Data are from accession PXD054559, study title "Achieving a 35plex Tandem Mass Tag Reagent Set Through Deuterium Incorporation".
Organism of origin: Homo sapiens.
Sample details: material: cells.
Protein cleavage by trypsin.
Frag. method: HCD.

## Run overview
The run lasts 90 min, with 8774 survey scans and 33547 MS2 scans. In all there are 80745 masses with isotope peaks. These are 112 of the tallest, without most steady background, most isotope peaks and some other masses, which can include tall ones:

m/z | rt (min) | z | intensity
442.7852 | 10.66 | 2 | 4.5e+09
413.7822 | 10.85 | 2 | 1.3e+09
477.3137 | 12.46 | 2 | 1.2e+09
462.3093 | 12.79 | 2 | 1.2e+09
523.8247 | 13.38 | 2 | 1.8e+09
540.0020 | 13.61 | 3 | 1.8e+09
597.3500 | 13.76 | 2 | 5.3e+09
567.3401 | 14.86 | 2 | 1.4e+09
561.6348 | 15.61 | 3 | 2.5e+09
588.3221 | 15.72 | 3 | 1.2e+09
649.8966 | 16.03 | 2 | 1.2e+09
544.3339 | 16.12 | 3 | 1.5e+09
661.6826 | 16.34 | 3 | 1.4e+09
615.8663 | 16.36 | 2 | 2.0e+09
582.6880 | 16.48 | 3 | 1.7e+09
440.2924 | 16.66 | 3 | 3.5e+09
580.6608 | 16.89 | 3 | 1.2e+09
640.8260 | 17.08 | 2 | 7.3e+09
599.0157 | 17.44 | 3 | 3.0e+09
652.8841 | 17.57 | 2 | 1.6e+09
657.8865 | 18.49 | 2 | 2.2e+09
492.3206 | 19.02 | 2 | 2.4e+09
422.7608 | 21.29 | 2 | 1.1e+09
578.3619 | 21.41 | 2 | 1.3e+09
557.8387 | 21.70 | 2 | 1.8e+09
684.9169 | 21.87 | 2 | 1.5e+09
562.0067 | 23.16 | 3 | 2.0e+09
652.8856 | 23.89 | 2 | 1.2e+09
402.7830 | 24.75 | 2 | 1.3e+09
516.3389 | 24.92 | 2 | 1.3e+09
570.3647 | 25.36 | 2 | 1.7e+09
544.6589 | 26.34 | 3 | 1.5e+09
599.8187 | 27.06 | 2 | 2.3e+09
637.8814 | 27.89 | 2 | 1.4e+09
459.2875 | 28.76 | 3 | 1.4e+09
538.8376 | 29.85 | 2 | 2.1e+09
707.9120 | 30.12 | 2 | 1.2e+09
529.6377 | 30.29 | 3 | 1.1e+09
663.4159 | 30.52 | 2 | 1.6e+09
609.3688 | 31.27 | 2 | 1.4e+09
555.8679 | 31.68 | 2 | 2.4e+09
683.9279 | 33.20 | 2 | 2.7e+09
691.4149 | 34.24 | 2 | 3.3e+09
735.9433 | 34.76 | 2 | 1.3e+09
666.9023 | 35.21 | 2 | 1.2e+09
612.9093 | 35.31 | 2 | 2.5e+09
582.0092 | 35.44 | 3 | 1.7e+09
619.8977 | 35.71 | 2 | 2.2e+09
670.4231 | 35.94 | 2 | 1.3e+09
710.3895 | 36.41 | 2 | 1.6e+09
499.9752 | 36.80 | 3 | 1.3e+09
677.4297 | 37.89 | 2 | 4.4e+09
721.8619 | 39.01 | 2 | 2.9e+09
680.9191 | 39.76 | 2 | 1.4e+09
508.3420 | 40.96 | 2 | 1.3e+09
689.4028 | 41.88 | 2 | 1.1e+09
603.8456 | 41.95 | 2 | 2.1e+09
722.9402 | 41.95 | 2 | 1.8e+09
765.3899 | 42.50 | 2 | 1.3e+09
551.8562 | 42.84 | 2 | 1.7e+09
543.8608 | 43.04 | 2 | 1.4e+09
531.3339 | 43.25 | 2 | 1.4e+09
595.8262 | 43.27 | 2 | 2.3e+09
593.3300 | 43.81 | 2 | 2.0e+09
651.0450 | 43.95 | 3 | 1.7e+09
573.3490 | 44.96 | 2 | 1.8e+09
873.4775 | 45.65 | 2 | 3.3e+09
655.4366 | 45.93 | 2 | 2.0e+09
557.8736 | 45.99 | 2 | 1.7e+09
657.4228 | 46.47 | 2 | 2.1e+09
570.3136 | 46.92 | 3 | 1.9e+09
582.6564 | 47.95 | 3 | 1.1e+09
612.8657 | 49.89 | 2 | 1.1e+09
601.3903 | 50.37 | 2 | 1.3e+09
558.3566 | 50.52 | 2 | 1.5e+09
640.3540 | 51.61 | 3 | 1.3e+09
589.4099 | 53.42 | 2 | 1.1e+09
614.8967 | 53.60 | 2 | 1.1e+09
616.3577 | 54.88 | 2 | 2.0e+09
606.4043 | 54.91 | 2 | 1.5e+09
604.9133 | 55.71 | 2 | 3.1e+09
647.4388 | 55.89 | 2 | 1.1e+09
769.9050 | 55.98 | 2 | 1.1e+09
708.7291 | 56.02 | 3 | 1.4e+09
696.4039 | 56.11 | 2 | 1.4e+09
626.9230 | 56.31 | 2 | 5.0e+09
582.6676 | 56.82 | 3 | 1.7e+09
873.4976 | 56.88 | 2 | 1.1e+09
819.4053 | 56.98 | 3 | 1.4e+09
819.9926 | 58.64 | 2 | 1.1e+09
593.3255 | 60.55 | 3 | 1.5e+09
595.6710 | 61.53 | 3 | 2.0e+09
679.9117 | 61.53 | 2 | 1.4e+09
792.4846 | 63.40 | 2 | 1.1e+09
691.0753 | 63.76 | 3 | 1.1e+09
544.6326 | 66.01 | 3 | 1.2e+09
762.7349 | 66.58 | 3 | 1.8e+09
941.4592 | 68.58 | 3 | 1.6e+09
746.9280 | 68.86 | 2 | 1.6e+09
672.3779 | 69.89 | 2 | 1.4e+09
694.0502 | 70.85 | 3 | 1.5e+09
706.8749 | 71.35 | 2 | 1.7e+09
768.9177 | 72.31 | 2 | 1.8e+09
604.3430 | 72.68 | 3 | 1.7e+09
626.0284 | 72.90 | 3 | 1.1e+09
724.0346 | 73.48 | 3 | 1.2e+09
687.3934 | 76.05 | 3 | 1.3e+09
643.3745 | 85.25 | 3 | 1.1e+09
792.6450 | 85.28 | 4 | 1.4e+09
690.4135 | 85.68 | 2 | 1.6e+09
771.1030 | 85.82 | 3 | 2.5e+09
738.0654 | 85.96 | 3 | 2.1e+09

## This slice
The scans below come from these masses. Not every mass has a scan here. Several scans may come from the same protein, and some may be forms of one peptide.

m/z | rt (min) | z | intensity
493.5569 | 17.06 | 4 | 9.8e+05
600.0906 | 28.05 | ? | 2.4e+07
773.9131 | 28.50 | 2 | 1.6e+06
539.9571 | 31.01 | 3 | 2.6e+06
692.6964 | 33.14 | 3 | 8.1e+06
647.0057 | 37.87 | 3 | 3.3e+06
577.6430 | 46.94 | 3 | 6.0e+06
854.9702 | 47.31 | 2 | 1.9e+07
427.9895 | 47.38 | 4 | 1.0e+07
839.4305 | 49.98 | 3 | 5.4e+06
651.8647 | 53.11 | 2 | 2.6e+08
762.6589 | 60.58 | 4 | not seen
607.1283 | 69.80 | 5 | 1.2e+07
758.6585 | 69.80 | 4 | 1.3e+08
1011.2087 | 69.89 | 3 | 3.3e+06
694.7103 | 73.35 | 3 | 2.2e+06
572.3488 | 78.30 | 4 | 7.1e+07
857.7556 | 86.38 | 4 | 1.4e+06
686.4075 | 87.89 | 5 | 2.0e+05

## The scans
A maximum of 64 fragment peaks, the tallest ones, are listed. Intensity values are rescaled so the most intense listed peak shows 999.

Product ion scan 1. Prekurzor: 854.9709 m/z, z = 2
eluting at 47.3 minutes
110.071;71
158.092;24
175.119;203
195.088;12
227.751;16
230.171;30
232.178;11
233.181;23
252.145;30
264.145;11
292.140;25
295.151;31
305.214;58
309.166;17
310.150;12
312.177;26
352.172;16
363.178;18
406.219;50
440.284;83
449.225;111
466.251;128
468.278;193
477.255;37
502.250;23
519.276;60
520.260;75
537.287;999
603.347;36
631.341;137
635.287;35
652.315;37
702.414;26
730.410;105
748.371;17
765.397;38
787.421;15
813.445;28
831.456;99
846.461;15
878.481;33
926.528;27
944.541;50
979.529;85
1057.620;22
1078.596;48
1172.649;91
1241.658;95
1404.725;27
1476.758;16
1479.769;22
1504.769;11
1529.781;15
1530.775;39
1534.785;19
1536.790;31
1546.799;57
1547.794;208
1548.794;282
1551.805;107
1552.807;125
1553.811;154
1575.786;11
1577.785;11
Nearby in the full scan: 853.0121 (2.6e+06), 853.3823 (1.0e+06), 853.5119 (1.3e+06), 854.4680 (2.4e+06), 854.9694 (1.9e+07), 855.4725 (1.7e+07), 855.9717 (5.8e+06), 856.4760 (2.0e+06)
Fragment ions: 110.071 Imm-H, 158.092 y1-NH3, 175.119 y1, 195.088 internal GH, 292.140 internal PGH, 295.151 y2-NH3, 305.214 cleaved tag, 312.177 y2, 352.172 y3-NH3, 363.178 internal APGH, 440.284 a1, 449.225 y4-NH3, 466.251 y4, 468.278 b1, 520.260 y5-NH3, 537.287 y5, 603.347 a2, 631.341 b2, 635.287 y6-NH3, 652.315 y6, 702.414 a3, 730.410 b3, 748.371 y7-NH3, 765.397 y7, 813.445 b4-H2O, 831.456 b4, 846.461 parent-NH3 2+, 878.481 y8, 926.528 b5-H2O, 944.541 b5, 979.529 y9, 1057.620 b6, 1078.596 y10, 1172.649 b7, 1241.658 y11
Potential peptides:
  [TMTpro]-YYVTIIDAPGHR [confident, 99%]
From: Elongation factor 1-alpha 1 (EEF1A1, P68104) (or a close relative)

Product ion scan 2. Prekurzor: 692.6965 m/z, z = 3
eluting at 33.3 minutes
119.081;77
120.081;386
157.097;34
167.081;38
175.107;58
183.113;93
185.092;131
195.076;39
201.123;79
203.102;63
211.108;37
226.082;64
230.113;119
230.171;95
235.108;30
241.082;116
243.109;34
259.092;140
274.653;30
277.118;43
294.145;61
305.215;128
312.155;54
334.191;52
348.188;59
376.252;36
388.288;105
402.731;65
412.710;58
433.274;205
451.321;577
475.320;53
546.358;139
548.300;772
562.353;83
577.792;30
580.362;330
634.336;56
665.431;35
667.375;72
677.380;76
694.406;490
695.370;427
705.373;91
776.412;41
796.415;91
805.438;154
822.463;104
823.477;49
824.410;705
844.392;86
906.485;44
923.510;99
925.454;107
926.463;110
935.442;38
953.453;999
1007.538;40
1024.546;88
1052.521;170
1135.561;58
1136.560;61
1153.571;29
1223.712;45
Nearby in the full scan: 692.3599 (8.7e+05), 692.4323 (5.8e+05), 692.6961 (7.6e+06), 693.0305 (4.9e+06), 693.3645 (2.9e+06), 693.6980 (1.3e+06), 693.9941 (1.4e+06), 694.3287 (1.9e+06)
Fragment ions: 120.081 Imm-F, 175.107 internal TT-CO, 183.113 internal VT-H2O, 185.092 internal TT-H2O, 201.123 internal VT, 203.102 internal TT, 230.113 internal TQ, 241.082 internal EE-H2O, 243.109 internal QN, 259.092 internal EE, 277.118 internal FE, 305.215 cleaved tag, 402.731 y4-H2O 2+, 433.274 b1, 451.321 y1, 548.300 b2, 562.353 y2-H2O, 580.362 y2, 667.375 a3, 677.380 y3-NH3, 694.406 y3, 695.370 b3, 796.415 a4, 805.438 y4-NH3, 822.463 y4, 824.410 b4, 906.485 y5-NH3, 923.510 y5, 925.454 a5, 926.463 a5 13C, 935.442 b5-H2O, 953.453 b5, 1007.538 y6-NH3, 1052.521 b6, 1135.561 b7-H2O, 1136.560 b7-H2O 13C, 1153.571 b7
Potential peptides:
  [TMTpro]-QDFEEVTTQNEK[TMTpro] [confident, 99%]
From: E3 ubiquitin-protein ligase BRE1A (RNF20, Q5VTR2)

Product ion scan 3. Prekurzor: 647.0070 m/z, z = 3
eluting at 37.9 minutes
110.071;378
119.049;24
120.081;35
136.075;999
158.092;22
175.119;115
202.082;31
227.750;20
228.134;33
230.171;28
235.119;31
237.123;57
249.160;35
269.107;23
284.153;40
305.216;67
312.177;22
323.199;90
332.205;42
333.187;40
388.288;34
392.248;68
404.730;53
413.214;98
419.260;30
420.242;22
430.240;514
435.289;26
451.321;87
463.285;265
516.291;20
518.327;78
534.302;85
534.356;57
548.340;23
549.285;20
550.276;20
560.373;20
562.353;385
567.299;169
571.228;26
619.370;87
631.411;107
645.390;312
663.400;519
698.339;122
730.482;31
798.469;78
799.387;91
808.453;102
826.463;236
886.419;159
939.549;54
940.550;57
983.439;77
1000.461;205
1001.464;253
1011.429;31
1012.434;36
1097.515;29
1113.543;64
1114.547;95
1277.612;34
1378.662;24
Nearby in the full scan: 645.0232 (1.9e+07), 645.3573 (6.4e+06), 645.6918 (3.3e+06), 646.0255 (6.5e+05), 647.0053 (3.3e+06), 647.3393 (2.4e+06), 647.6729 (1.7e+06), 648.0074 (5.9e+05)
Fragment ions: 110.071 Imm-H, 136.075 Imm-Y, 158.092 y1-NH3, 175.119 y1, 202.082 internal NS, 228.134 internal LN, 235.119 internal HP, 269.107 internal MH, 284.153 y5 2+, 305.216 cleaved tag, 333.187 y3, 392.248 b1, 413.214 y4-NH3, 430.240 y4, 435.289 a2, 463.285 b2, 534.356 a3, 549.285 y5-H2O, 550.276 y5-NH3, 562.353 b3, 567.299 y5, 645.390 b4-H2O, 663.400 b4, 698.339 y6, 798.469 a5, 799.387 y7, 808.453 b5-H2O, 826.463 b5, 886.419 y8, 939.549 b6, 940.550 b6 13C, 983.439 y9-NH3, 1000.461 y9, 1001.464 y9 13C, 1113.543 y10
Potential peptides:
  [TMTpro]-SAVTYLNSTMHPGTR [confident, 99%]
From: PHD finger protein 21A (PHF21A, Q96BD5)

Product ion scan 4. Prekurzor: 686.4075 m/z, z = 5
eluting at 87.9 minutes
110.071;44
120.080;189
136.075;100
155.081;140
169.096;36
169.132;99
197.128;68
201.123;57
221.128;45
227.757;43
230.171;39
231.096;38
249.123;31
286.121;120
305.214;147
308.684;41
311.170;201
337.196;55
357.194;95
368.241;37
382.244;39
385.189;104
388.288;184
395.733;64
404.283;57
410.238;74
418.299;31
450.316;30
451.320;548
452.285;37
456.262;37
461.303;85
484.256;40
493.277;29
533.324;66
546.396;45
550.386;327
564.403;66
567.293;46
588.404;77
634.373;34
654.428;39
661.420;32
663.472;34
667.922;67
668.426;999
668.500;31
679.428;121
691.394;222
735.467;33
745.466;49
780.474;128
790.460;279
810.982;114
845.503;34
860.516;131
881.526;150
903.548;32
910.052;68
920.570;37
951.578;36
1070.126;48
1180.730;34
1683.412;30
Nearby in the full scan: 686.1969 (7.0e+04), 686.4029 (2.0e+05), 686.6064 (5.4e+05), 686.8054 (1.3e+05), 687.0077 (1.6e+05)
Fragment ions: 120.080 Imm-F, 155.081 internal PG, 169.096 internal AP, 169.132 internal PV-CO, 197.128 internal PV, 201.123 internal VT, 221.128 internal TF-CO, 231.096 internal ET, 249.123 internal TF, 286.121 internal PGM, 305.214 cleaved tag, 311.170 internal PVN, 385.189 internal PGMV, 404.283 b1, 410.238 internal PVNV, 451.320 y1, 484.256 internal PGMVV, 533.324 b2, 546.396 internal LK[TMTpro], 550.386 y2, 634.373 b3, 661.420 y3-H2O, 668.426 b7 2+, 679.428 y3, 691.394 b4, 745.466 b9 2+, 780.474 y4, 790.460 b5, 810.982 b10 2+, 860.516 b11 2+, 881.526 y5, 903.548 b6, 910.052 b12 2+, 951.578 b13-H2O 2+
Potential peptides:
  [TMTpro]-VETGVLK[TMTpro]PGMVVTFAPVNVTTEVK[TMTpro] [confident, 99%]
From: Elongation factor 1-alpha 1 (EEF1A1, P68104) (or a close relative)

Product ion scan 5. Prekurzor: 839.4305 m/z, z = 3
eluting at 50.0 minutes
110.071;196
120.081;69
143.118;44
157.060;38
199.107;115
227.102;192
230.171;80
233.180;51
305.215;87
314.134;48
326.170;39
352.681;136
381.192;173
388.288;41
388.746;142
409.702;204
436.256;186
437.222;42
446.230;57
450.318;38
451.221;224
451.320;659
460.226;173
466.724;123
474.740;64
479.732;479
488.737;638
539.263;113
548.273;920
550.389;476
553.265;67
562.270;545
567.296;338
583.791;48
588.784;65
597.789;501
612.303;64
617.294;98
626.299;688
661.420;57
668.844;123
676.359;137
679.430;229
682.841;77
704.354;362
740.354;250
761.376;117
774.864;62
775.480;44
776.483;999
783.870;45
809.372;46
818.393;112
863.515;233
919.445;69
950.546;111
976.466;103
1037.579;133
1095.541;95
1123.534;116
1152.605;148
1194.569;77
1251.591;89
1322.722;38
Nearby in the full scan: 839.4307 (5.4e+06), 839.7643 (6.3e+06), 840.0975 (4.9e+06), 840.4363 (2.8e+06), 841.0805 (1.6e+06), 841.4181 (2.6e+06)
Fragment ions: 110.071 Imm-H, 120.081 Imm-F, 199.107 internal PE-CO, 227.102 internal PE, 305.215 cleaved tag, 314.134 internal SPE, 326.170 internal PEV, 352.681 b3 2+, 381.192 b4 2+, 388.746 y4 2+, 409.702 b5 2+, 436.256 b1, 451.221 b6-H2O 2+, 451.320 y1, 460.226 b6 2+, 479.732 b7-H2O 2+, 488.737 b7 2+, 550.389 y2, 553.265 b8-H2O 2+, 562.270 b8 2+, 567.296 b2, 588.784 b9-H2O 2+, 597.789 b9 2+, 617.294 b10-H2O 2+, 626.299 b10 2+, 661.420 y3-H2O, 676.359 a3, 679.430 y3, 682.841 b11 2+, 704.354 b3, 740.354 b12 2+, 761.376 b4, 774.864 b13-H2O 2+, 776.483 y4, 783.870 b13 2+, 818.393 b5, 863.515 y5, 919.445 b6, 950.546 y6, 976.466 b7, 1037.579 y7, 1095.541 a8, 1123.534 b8, 1152.605 y8, 1194.569 b9, 1251.591 b10, 1322.722 y10
Potential peptides:
  [TMTpro]-MMHGGTGFAGIDSSSPEVK[TMTpro] [confident, 99%]
From: Poly(rC)-binding protein 1 (PCBP1, Q15365)

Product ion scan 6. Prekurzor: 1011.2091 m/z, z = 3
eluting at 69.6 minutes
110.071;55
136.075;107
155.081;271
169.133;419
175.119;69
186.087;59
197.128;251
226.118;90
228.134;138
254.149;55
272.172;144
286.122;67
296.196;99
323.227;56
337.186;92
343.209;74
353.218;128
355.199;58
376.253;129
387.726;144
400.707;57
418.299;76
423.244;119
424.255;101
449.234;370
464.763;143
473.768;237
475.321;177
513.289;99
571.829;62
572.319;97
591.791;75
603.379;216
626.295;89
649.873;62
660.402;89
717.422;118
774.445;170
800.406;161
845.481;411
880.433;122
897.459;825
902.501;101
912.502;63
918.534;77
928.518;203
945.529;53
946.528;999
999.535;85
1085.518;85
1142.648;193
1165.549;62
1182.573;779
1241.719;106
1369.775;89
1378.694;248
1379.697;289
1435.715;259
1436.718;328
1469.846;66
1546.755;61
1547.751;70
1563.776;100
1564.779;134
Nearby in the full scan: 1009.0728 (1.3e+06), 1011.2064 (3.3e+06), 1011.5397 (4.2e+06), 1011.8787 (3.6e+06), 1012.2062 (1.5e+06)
Fragment ions: 155.081 internal GP, 169.133 internal PV-CO, 175.119 y1, 186.087 internal QG, 197.128 internal PV, 228.134 internal VQ, 254.149 internal GPV, 272.172 y2, 286.122 internal PGM, 296.196 internal PVV, 343.209 y3, 353.218 internal PVVG, 376.253 b1, 400.707 y7 2+, 424.255 internal PVVGA, 449.234 y8 2+, 475.321 b2, 572.319 y5, 591.791 y11 2+, 603.379 b3, 626.295 internal PPMTQA, 660.402 b4, 717.422 b5, 774.445 b6, 800.406 y7, 845.481 b7, 880.433 y8-NH3, 897.459 y8, 918.534 a8, 928.518 b8-H2O, 946.528 b8, 1085.518 y10, 1142.648 b10, 1165.549 y11-NH3, 1182.573 y11, 1241.719 b11, 1369.775 b13, 1378.694 y13, 1379.697 y13 13C, 1435.715 y14, 1436.718 y14 13C, 1546.755 y15-NH3, 1547.751 y15-NH3 13C, 1563.776 y15, 1564.779 y15 13C
Potential peptides:
  [TMTpro]-AVQGGGATPVVGAVQGPVPGMPPMTQAPR [confident, 99%]
From: U1 small nuclear ribonucleoprotein A (SNRPA, P09012)

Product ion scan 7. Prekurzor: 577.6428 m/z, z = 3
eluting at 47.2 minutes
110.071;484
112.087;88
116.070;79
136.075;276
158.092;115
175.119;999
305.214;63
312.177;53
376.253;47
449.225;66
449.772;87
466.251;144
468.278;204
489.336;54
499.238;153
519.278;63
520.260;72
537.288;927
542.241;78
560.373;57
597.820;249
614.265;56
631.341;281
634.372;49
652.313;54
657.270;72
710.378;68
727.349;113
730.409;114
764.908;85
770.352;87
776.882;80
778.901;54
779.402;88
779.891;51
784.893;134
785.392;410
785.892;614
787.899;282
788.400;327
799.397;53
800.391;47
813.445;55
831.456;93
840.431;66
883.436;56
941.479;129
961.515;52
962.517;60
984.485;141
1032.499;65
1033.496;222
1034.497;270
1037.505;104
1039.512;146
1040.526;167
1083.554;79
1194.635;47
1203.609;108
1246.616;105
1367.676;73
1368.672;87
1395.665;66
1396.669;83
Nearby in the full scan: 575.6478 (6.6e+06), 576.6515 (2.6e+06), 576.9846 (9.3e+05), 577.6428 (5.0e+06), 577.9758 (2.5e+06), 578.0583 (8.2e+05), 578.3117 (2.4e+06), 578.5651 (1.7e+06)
Relative to scan 1, this peptide measures about 21.98 Da heavier. Recurring here: that scan's b1, b2, b3, b4, y1, y2, y4 and y5. Shifted by that mass: that scan's b7 to 1194.635.
Fragment ions: 110.071 Imm-H, 112.087 Imm-R-NH3, 136.075 Imm-Y, 158.092 y1-NH3, 175.119 y1, 305.214 cleaved tag, 312.177 y2, 449.225 y4-NH3, 466.251 y4, 468.278 b1, 520.260 y5-NH3, 537.288 y5, 631.341 b2, 657.270 y6-NH3, 730.409 b3, 770.352 y7-NH3, 778.901 b11 2+, 779.402 b11 2+ 13C, 813.445 b4-H2O, 831.456 b4, 883.436 y8-NH3, 984.485 y9-NH3, 1083.554 y10-NH3, 1194.635 b7, 1246.616 y11-NH3
Potential peptides:
  [TMTpro]-YYVTIIDAPGHR and a sodium ion in place of a proton (+21.982 Da), position not fixed by the fragments [fairly confident, 90%]
From: Elongation factor 1-alpha 1 (EEF1A1, P68104) (or a close relative)

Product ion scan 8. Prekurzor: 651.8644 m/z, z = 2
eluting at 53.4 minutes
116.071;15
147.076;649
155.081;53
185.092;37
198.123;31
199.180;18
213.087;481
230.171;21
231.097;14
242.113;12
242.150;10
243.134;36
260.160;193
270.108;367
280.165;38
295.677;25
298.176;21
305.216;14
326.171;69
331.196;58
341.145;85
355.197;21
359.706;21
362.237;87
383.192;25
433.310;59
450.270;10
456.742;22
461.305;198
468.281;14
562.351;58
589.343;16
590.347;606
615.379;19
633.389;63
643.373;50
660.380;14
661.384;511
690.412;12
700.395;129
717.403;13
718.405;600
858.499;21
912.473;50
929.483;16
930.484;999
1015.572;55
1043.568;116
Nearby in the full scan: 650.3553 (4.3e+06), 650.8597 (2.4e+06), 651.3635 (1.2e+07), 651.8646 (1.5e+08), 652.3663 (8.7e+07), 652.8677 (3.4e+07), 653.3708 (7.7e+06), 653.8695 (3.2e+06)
Fragment ions: 147.076 y1, 155.081 internal GP, 185.092 internal PD-CO, 213.087 internal PD, 242.150 y2-H2O, 243.134 y2-NH3, 260.160 y2, 270.108 internal GPD, 305.216 cleaved tag, 326.171 internal PDL, 341.145 internal AGPD, 362.237 b1, 383.192 internal GPDL, 433.310 a2, 461.305 b2, 562.351 a3, 590.347 b3, 633.389 a4, 643.373 b4-H2O, 661.384 b4, 690.412 a5, 700.395 b5-H2O, 718.405 b5, 912.473 b7-H2O, 930.484 b7, 1015.572 a8, 1043.568 b8
Potential peptides:
  [TMTpro]-GVEAGPDLLQ [confident, 99%]
From: Isoform 3 of Heterogeneous nuclear ribonucleoprotein Q (SYNCRIP, O60506-3) (or a close relative)

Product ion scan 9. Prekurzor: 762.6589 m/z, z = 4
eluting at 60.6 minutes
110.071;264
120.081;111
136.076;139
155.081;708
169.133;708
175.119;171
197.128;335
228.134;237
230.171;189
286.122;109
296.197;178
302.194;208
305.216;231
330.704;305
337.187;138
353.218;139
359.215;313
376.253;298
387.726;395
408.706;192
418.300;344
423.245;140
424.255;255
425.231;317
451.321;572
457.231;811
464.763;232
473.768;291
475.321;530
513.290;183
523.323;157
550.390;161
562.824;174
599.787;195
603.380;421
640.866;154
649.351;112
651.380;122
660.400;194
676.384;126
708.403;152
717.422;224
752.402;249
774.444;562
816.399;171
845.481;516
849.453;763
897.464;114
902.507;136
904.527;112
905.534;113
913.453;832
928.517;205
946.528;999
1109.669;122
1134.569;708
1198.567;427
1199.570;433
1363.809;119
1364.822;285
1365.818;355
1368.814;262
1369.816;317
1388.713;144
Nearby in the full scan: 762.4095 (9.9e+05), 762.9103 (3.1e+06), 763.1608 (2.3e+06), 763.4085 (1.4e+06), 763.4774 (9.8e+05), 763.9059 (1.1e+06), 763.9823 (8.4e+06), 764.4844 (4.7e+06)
Against scan 6, the neutral mass is about 16.00 Da heavier. Recurring here: scan 6's b2, b3, b4, b5, b6, b7, b8 and y1. Shifted by that mass, divided by the ion's charge: scan 6's y7 to 816.399, y7 2+ to 408.706, y8 to 913.453, y8 2+ to 457.231, y11 to 1198.567.
Fragment ions: 175.119 y1, 228.134 internal VGA, 286.122 internal PGM, 296.197 internal PVV, 305.216 cleaved tag, 353.218 internal PVVG, 376.253 b1, 408.706 y7 2+, 424.255 internal PVVGA, 425.231 y8-CH4SO 2+, 457.231 y8 2+, 475.321 b2, 523.323 internal PVVGAV, 599.787 y11 2+, 603.380 b3, 660.400 b4, 717.422 b5, 752.402 y7-CH4SO, 774.444 b6, 816.399 y7, 845.481 b7, 849.453 y8-CH4SO, 913.453 y8, 928.517 b8-H2O, 946.528 b8, 1134.569 y11-CH4SO, 1198.567 y11, 1199.570 y11 13C
Potential peptides:
  [TMTpro]-AVQGGGATPVVGAVQGPVPGMPPM[Oxidation]TQAPR [fairly confident, 90%]
From: U1 small nuclear ribonucleoprotein A (SNRPA, P09012)

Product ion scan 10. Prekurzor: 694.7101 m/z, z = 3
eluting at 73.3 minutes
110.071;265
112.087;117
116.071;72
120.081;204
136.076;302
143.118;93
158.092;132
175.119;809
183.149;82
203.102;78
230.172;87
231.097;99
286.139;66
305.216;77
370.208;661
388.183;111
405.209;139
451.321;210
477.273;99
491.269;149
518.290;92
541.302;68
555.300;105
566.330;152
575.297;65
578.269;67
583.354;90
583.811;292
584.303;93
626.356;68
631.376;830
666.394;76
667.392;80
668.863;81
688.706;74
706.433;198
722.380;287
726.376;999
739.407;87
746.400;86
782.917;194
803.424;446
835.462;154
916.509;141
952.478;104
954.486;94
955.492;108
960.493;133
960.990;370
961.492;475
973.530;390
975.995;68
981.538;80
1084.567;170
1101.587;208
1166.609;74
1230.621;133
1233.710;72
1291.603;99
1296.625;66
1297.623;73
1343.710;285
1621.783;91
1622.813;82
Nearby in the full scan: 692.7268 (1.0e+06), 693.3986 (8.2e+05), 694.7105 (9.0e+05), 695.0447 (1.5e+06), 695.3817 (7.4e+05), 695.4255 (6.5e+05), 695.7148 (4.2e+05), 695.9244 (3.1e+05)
Fragment ions: 112.087 Imm-R-NH3, 136.076 Imm-Y, 158.092 y1-NH3, 175.119 y1, 203.102 internal TE-CO, 231.097 internal TE, 286.139 internal LGD, 305.216 cleaved tag, 370.208 b3 2+, 388.183 y3-NH3, 405.209 y3, 491.269 b5 2+, 518.290 y4, 555.300 b6 2+, 575.297 b7-NH3 2+, 583.811 b7 2+, 631.376 y5, 668.863 b9 2+, 688.706 parent-H2O 3+, 722.380 b3-NH3, 726.376 b10 2+, 739.407 b3, 746.400 y6, 782.917 b11 2+, 803.424 y7, 835.462 b4-NH3, 916.509 y8, 973.530 y9, 981.538 b5, 1084.567 y10-NH3, 1101.587 y10, 1166.609 b7, 1230.621 y11, 1343.710 y12
Potential peptides:
  [TMTpro]-RYDLEQGLGDLLTER [confident, 99%]
From: E3 ubiquitin-protein ligase BRE1A (RNF20, Q5VTR2)

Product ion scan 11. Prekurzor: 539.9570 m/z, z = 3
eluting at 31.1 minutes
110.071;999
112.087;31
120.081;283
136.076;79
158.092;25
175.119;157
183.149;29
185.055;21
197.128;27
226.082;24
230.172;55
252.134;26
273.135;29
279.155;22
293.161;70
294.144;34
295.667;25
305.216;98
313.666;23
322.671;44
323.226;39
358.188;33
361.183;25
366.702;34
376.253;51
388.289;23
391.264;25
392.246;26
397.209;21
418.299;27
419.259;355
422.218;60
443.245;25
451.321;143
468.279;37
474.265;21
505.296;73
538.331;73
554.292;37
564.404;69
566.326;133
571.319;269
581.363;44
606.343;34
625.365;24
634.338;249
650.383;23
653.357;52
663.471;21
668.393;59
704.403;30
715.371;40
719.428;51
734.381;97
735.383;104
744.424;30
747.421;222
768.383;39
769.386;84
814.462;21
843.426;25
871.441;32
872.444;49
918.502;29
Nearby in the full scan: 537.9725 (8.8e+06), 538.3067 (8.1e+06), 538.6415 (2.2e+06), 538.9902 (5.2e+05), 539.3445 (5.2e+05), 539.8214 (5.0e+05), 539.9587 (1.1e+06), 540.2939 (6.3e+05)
Fragment ions: 110.071 Imm-H, 112.087 Imm-R-NH3, 136.076 Imm-Y, 158.092 y1-NH3, 175.119 y1, 305.216 cleaved tag, 361.183 y3, 376.253 b1, 397.209 internal PLGE, 474.265 y4, 505.296 b2, 554.292 y5-NH3, 571.319 y5, 606.343 a3, 634.338 b3, 719.428 a4, 734.381 y6, 747.421 b4, 871.441 y7
Potential peptides:
  [TMTpro]-AEELHYPLGER [confident, 99%]
From: Reticulocalbin-2 (RCN2, Q14257)

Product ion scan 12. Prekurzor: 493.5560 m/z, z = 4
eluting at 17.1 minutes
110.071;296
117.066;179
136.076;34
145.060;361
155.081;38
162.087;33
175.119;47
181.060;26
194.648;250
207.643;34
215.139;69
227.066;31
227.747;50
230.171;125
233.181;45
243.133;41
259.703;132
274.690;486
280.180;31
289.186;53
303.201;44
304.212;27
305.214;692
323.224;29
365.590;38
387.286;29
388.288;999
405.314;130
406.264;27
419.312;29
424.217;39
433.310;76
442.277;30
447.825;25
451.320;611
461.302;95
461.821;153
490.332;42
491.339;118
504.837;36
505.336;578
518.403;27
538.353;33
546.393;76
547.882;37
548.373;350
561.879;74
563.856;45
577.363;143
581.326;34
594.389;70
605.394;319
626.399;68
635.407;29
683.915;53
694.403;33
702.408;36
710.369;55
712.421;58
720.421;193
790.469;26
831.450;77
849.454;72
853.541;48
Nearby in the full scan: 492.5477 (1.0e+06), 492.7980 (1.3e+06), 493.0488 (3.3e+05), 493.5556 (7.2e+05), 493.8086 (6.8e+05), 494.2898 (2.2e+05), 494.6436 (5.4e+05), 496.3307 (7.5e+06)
Fragment ions: 117.066 a2, 145.060 b2, 155.081 internal GP, 215.139 internal LE-CO, 243.133 internal LE, 274.690 y2 2+, 280.180 b3-H2O 2+, 289.186 b3 2+, 303.201 y3 2+, 305.214 cleaved tag, 433.310 y1-H2O, 451.320 y1, 490.332 internal GK[TMTpro], 505.336 b4 2+, 518.403 internal K[TMTpro]L-CO, 546.393 internal K[TMTpro]L, 548.373 y2, 561.879 b5 2+, 577.363 b3, 605.394 y3, 626.399 b6 2+, 683.915 b7 2+, 702.408 y4-H2O, 712.421 b8 2+, 720.421 y4, 831.450 y5-H2O
Potential peptides:
  SGK[TMTpro]K[TMTpro]LEDGPK[TMTpro] [confident, 99%]
From: Elongation factor 1-alpha 1 (EEF1A1, P68104) (or a close relative)

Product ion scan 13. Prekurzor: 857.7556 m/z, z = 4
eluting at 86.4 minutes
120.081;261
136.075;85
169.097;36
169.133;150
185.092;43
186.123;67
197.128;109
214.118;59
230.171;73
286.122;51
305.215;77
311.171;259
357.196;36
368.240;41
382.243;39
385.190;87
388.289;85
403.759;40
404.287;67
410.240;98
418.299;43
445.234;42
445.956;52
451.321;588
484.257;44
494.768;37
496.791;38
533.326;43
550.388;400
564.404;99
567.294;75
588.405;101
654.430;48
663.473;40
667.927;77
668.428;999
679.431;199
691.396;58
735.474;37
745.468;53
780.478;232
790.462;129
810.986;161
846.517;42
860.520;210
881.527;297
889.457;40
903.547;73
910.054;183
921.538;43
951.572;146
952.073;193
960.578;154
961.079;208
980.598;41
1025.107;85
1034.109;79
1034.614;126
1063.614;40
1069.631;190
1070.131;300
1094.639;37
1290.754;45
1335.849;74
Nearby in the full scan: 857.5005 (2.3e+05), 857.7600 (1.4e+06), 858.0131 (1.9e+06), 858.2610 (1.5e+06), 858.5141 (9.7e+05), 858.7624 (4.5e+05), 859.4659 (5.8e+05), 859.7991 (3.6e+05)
Same neutral mass as scan 4, in a different charge state, but 2 min earlier. Shared peaks include that scan's b10 2+, b11 2+, b12 2+, y1, y2, y3, y4 and y5.
Fragment ions: 120.081 Imm-F, 169.097 internal AP, 169.133 internal PV-CO, 186.123 internal VN-CO, 197.128 internal PV, 214.118 internal VN, 286.122 internal PGM, 305.215 cleaved tag, 311.171 internal PVN, 385.190 internal PGMV, 404.287 b1, 410.240 internal PVNV, 451.321 y1, 484.257 internal PGMVV, 533.326 b2, 550.388 y2, 668.428 b7 2+, 679.431 y3, 691.396 b4, 745.468 b9 2+, 780.478 y4, 790.462 b5, 810.986 b10 2+, 860.520 b11 2+, 881.527 y5, 903.547 b6, 910.054 b12 2+, 951.572 b13-H2O 2+, 952.073 b13-NH3 2+, 960.578 b13 2+, 961.079 b13 2+ 13C, 980.598 y6, 1025.107 b14-H2O 2+, 1034.109 b14 2+, 1034.614 b14 2+ 13C, 1069.631 b15 2+, 1070.131 b15 2+ 13C, 1094.639 y7, 1290.754 y9, 1335.849 b7
Potential peptides:
  [TMTpro]-VETGVLK[TMTpro]PGMVVTFAPVNVTTEVK[TMTpro] [confident, 99%]
From: Elongation factor 1-alpha 1 (EEF1A1, P68104) (or a close relative)

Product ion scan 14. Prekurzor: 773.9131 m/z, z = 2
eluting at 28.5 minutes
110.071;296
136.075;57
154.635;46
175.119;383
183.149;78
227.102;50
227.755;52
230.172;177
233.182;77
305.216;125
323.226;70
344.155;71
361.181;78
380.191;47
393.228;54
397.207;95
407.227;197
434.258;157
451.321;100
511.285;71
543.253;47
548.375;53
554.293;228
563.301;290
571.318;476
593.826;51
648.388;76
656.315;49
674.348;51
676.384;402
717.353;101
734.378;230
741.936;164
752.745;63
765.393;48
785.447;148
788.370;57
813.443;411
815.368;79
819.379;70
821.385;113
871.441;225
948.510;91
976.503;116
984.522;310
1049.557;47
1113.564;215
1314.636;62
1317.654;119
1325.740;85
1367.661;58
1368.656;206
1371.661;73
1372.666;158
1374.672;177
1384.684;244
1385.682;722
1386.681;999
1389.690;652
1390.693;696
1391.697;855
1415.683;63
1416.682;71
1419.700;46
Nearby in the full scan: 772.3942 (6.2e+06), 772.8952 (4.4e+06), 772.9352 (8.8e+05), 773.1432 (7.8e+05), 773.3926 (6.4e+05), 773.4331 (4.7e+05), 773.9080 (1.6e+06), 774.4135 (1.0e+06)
Against scan 11, this peptide measures about 71.04 Da lighter. Shared peaks include scan 11's y1, y3, y5, y6 and y7. Shifted by that mass: that scan's b2 to 434.258 (b1 here), b3 to 563.301 (b2 here), b4 to 676.384 (b3 here).
Fragment ions: 110.071 Imm-H, 136.075 Imm-Y, 175.119 y1, 305.216 cleaved tag, 344.155 y3-NH3, 361.181 y3, 380.191 internal ELH, 397.207 internal PLGE, 434.258 b1, 543.253 internal ELHY, 554.293 y5-NH3, 563.301 b2, 571.318 y5, 593.826 b7 2+, 648.388 a3, 676.384 b3, 717.353 y6-NH3, 734.378 y6, 765.393 parent-NH3 2+, 785.447 a4, 813.443 b4, 871.441 y7, 948.510 a5, 976.503 b5, 984.522 y8, 1113.564 y9
Potential peptides:
  [TMTpro]-EELHYPLGER [confident, 99%]
From: Reticulocalbin-2 (RCN2, Q14257)

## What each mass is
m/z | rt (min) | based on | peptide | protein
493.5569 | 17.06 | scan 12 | SGK[TMTpro]K[TMTpro]LEDGPK[TMTpro] | EEF1A1 (or a close relative)
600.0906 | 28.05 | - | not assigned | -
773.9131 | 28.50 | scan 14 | [TMTpro]-EELHYPLGER | RCN2
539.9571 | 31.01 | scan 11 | [TMTpro]-AEELHYPLGER | RCN2
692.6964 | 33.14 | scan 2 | [TMTpro]-QDFEEVTTQNEK[TMTpro] | RNF20
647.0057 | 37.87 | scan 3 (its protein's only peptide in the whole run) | [TMTpro]-SAVTYLNSTMHPGTR | PHF21A (rests on one peptide)
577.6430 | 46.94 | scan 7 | [TMTpro]-YYVTIIDAPGHR with a sodium ion in place of a proton (+21.982 Da); the site is not settled | EEF1A1 (or a close relative)
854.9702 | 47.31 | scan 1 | [TMTpro]-YYVTIIDAPGHR | EEF1A1 (or a close relative)
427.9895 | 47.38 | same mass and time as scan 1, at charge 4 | [TMTpro]-YYVTIIDAPGHR | EEF1A1 (or a close relative)
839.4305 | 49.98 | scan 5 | [TMTpro]-MMHGGTGFAGIDSSSPEVK[TMTpro] | PCBP1
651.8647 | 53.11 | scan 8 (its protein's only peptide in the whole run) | [TMTpro]-GVEAGPDLLQ | SYNCRIP (or a close relative) (rests on one peptide)
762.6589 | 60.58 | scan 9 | [TMTpro]-AVQGGGATPVVGAVQGPVPGMPPM[Oxidation]TQAPR | SNRPA
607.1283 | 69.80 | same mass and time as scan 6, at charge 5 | [TMTpro]-AVQGGGATPVVGAVQGPVPGMPPMTQAPR | SNRPA
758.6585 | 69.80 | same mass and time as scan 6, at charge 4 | [TMTpro]-AVQGGGATPVVGAVQGPVPGMPPMTQAPR | SNRPA
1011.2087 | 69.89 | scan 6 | [TMTpro]-AVQGGGATPVVGAVQGPVPGMPPMTQAPR | SNRPA
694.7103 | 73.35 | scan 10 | [TMTpro]-RYDLEQGLGDLLTER | RNF20
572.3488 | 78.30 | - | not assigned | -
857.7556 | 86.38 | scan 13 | [TMTpro]-VETGVLK[TMTpro]PGMVVTFAPVNVTTEVK[TMTpro] | EEF1A1 (or a close relative)
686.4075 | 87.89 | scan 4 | [TMTpro]-VETGVLK[TMTpro]PGMVVTFAPVNVTTEVK[TMTpro] | EEF1A1 (or a close relative)

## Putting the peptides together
- Scans 1, 4, 7, 12 and 13: 3 peptides of Elongation factor 1-alpha 1 (EEF1A1, P68104). These scans cover residues 85-96, 267-290 and 383-392 of its 462 residues. Each could also come from a close relative.
- Scans 2 and 10: 2 peptides of E3 ubiquitin-protein ligase BRE1A (RNF20, Q5VTR2). These scans cover residues 110-124 and 351-362 of its 975 residues.
- Scans 11 and 14: 2 peptides of Reticulocalbin-2 (RCN2, Q14257). These scans cover residues 25-35 of its 317 residues.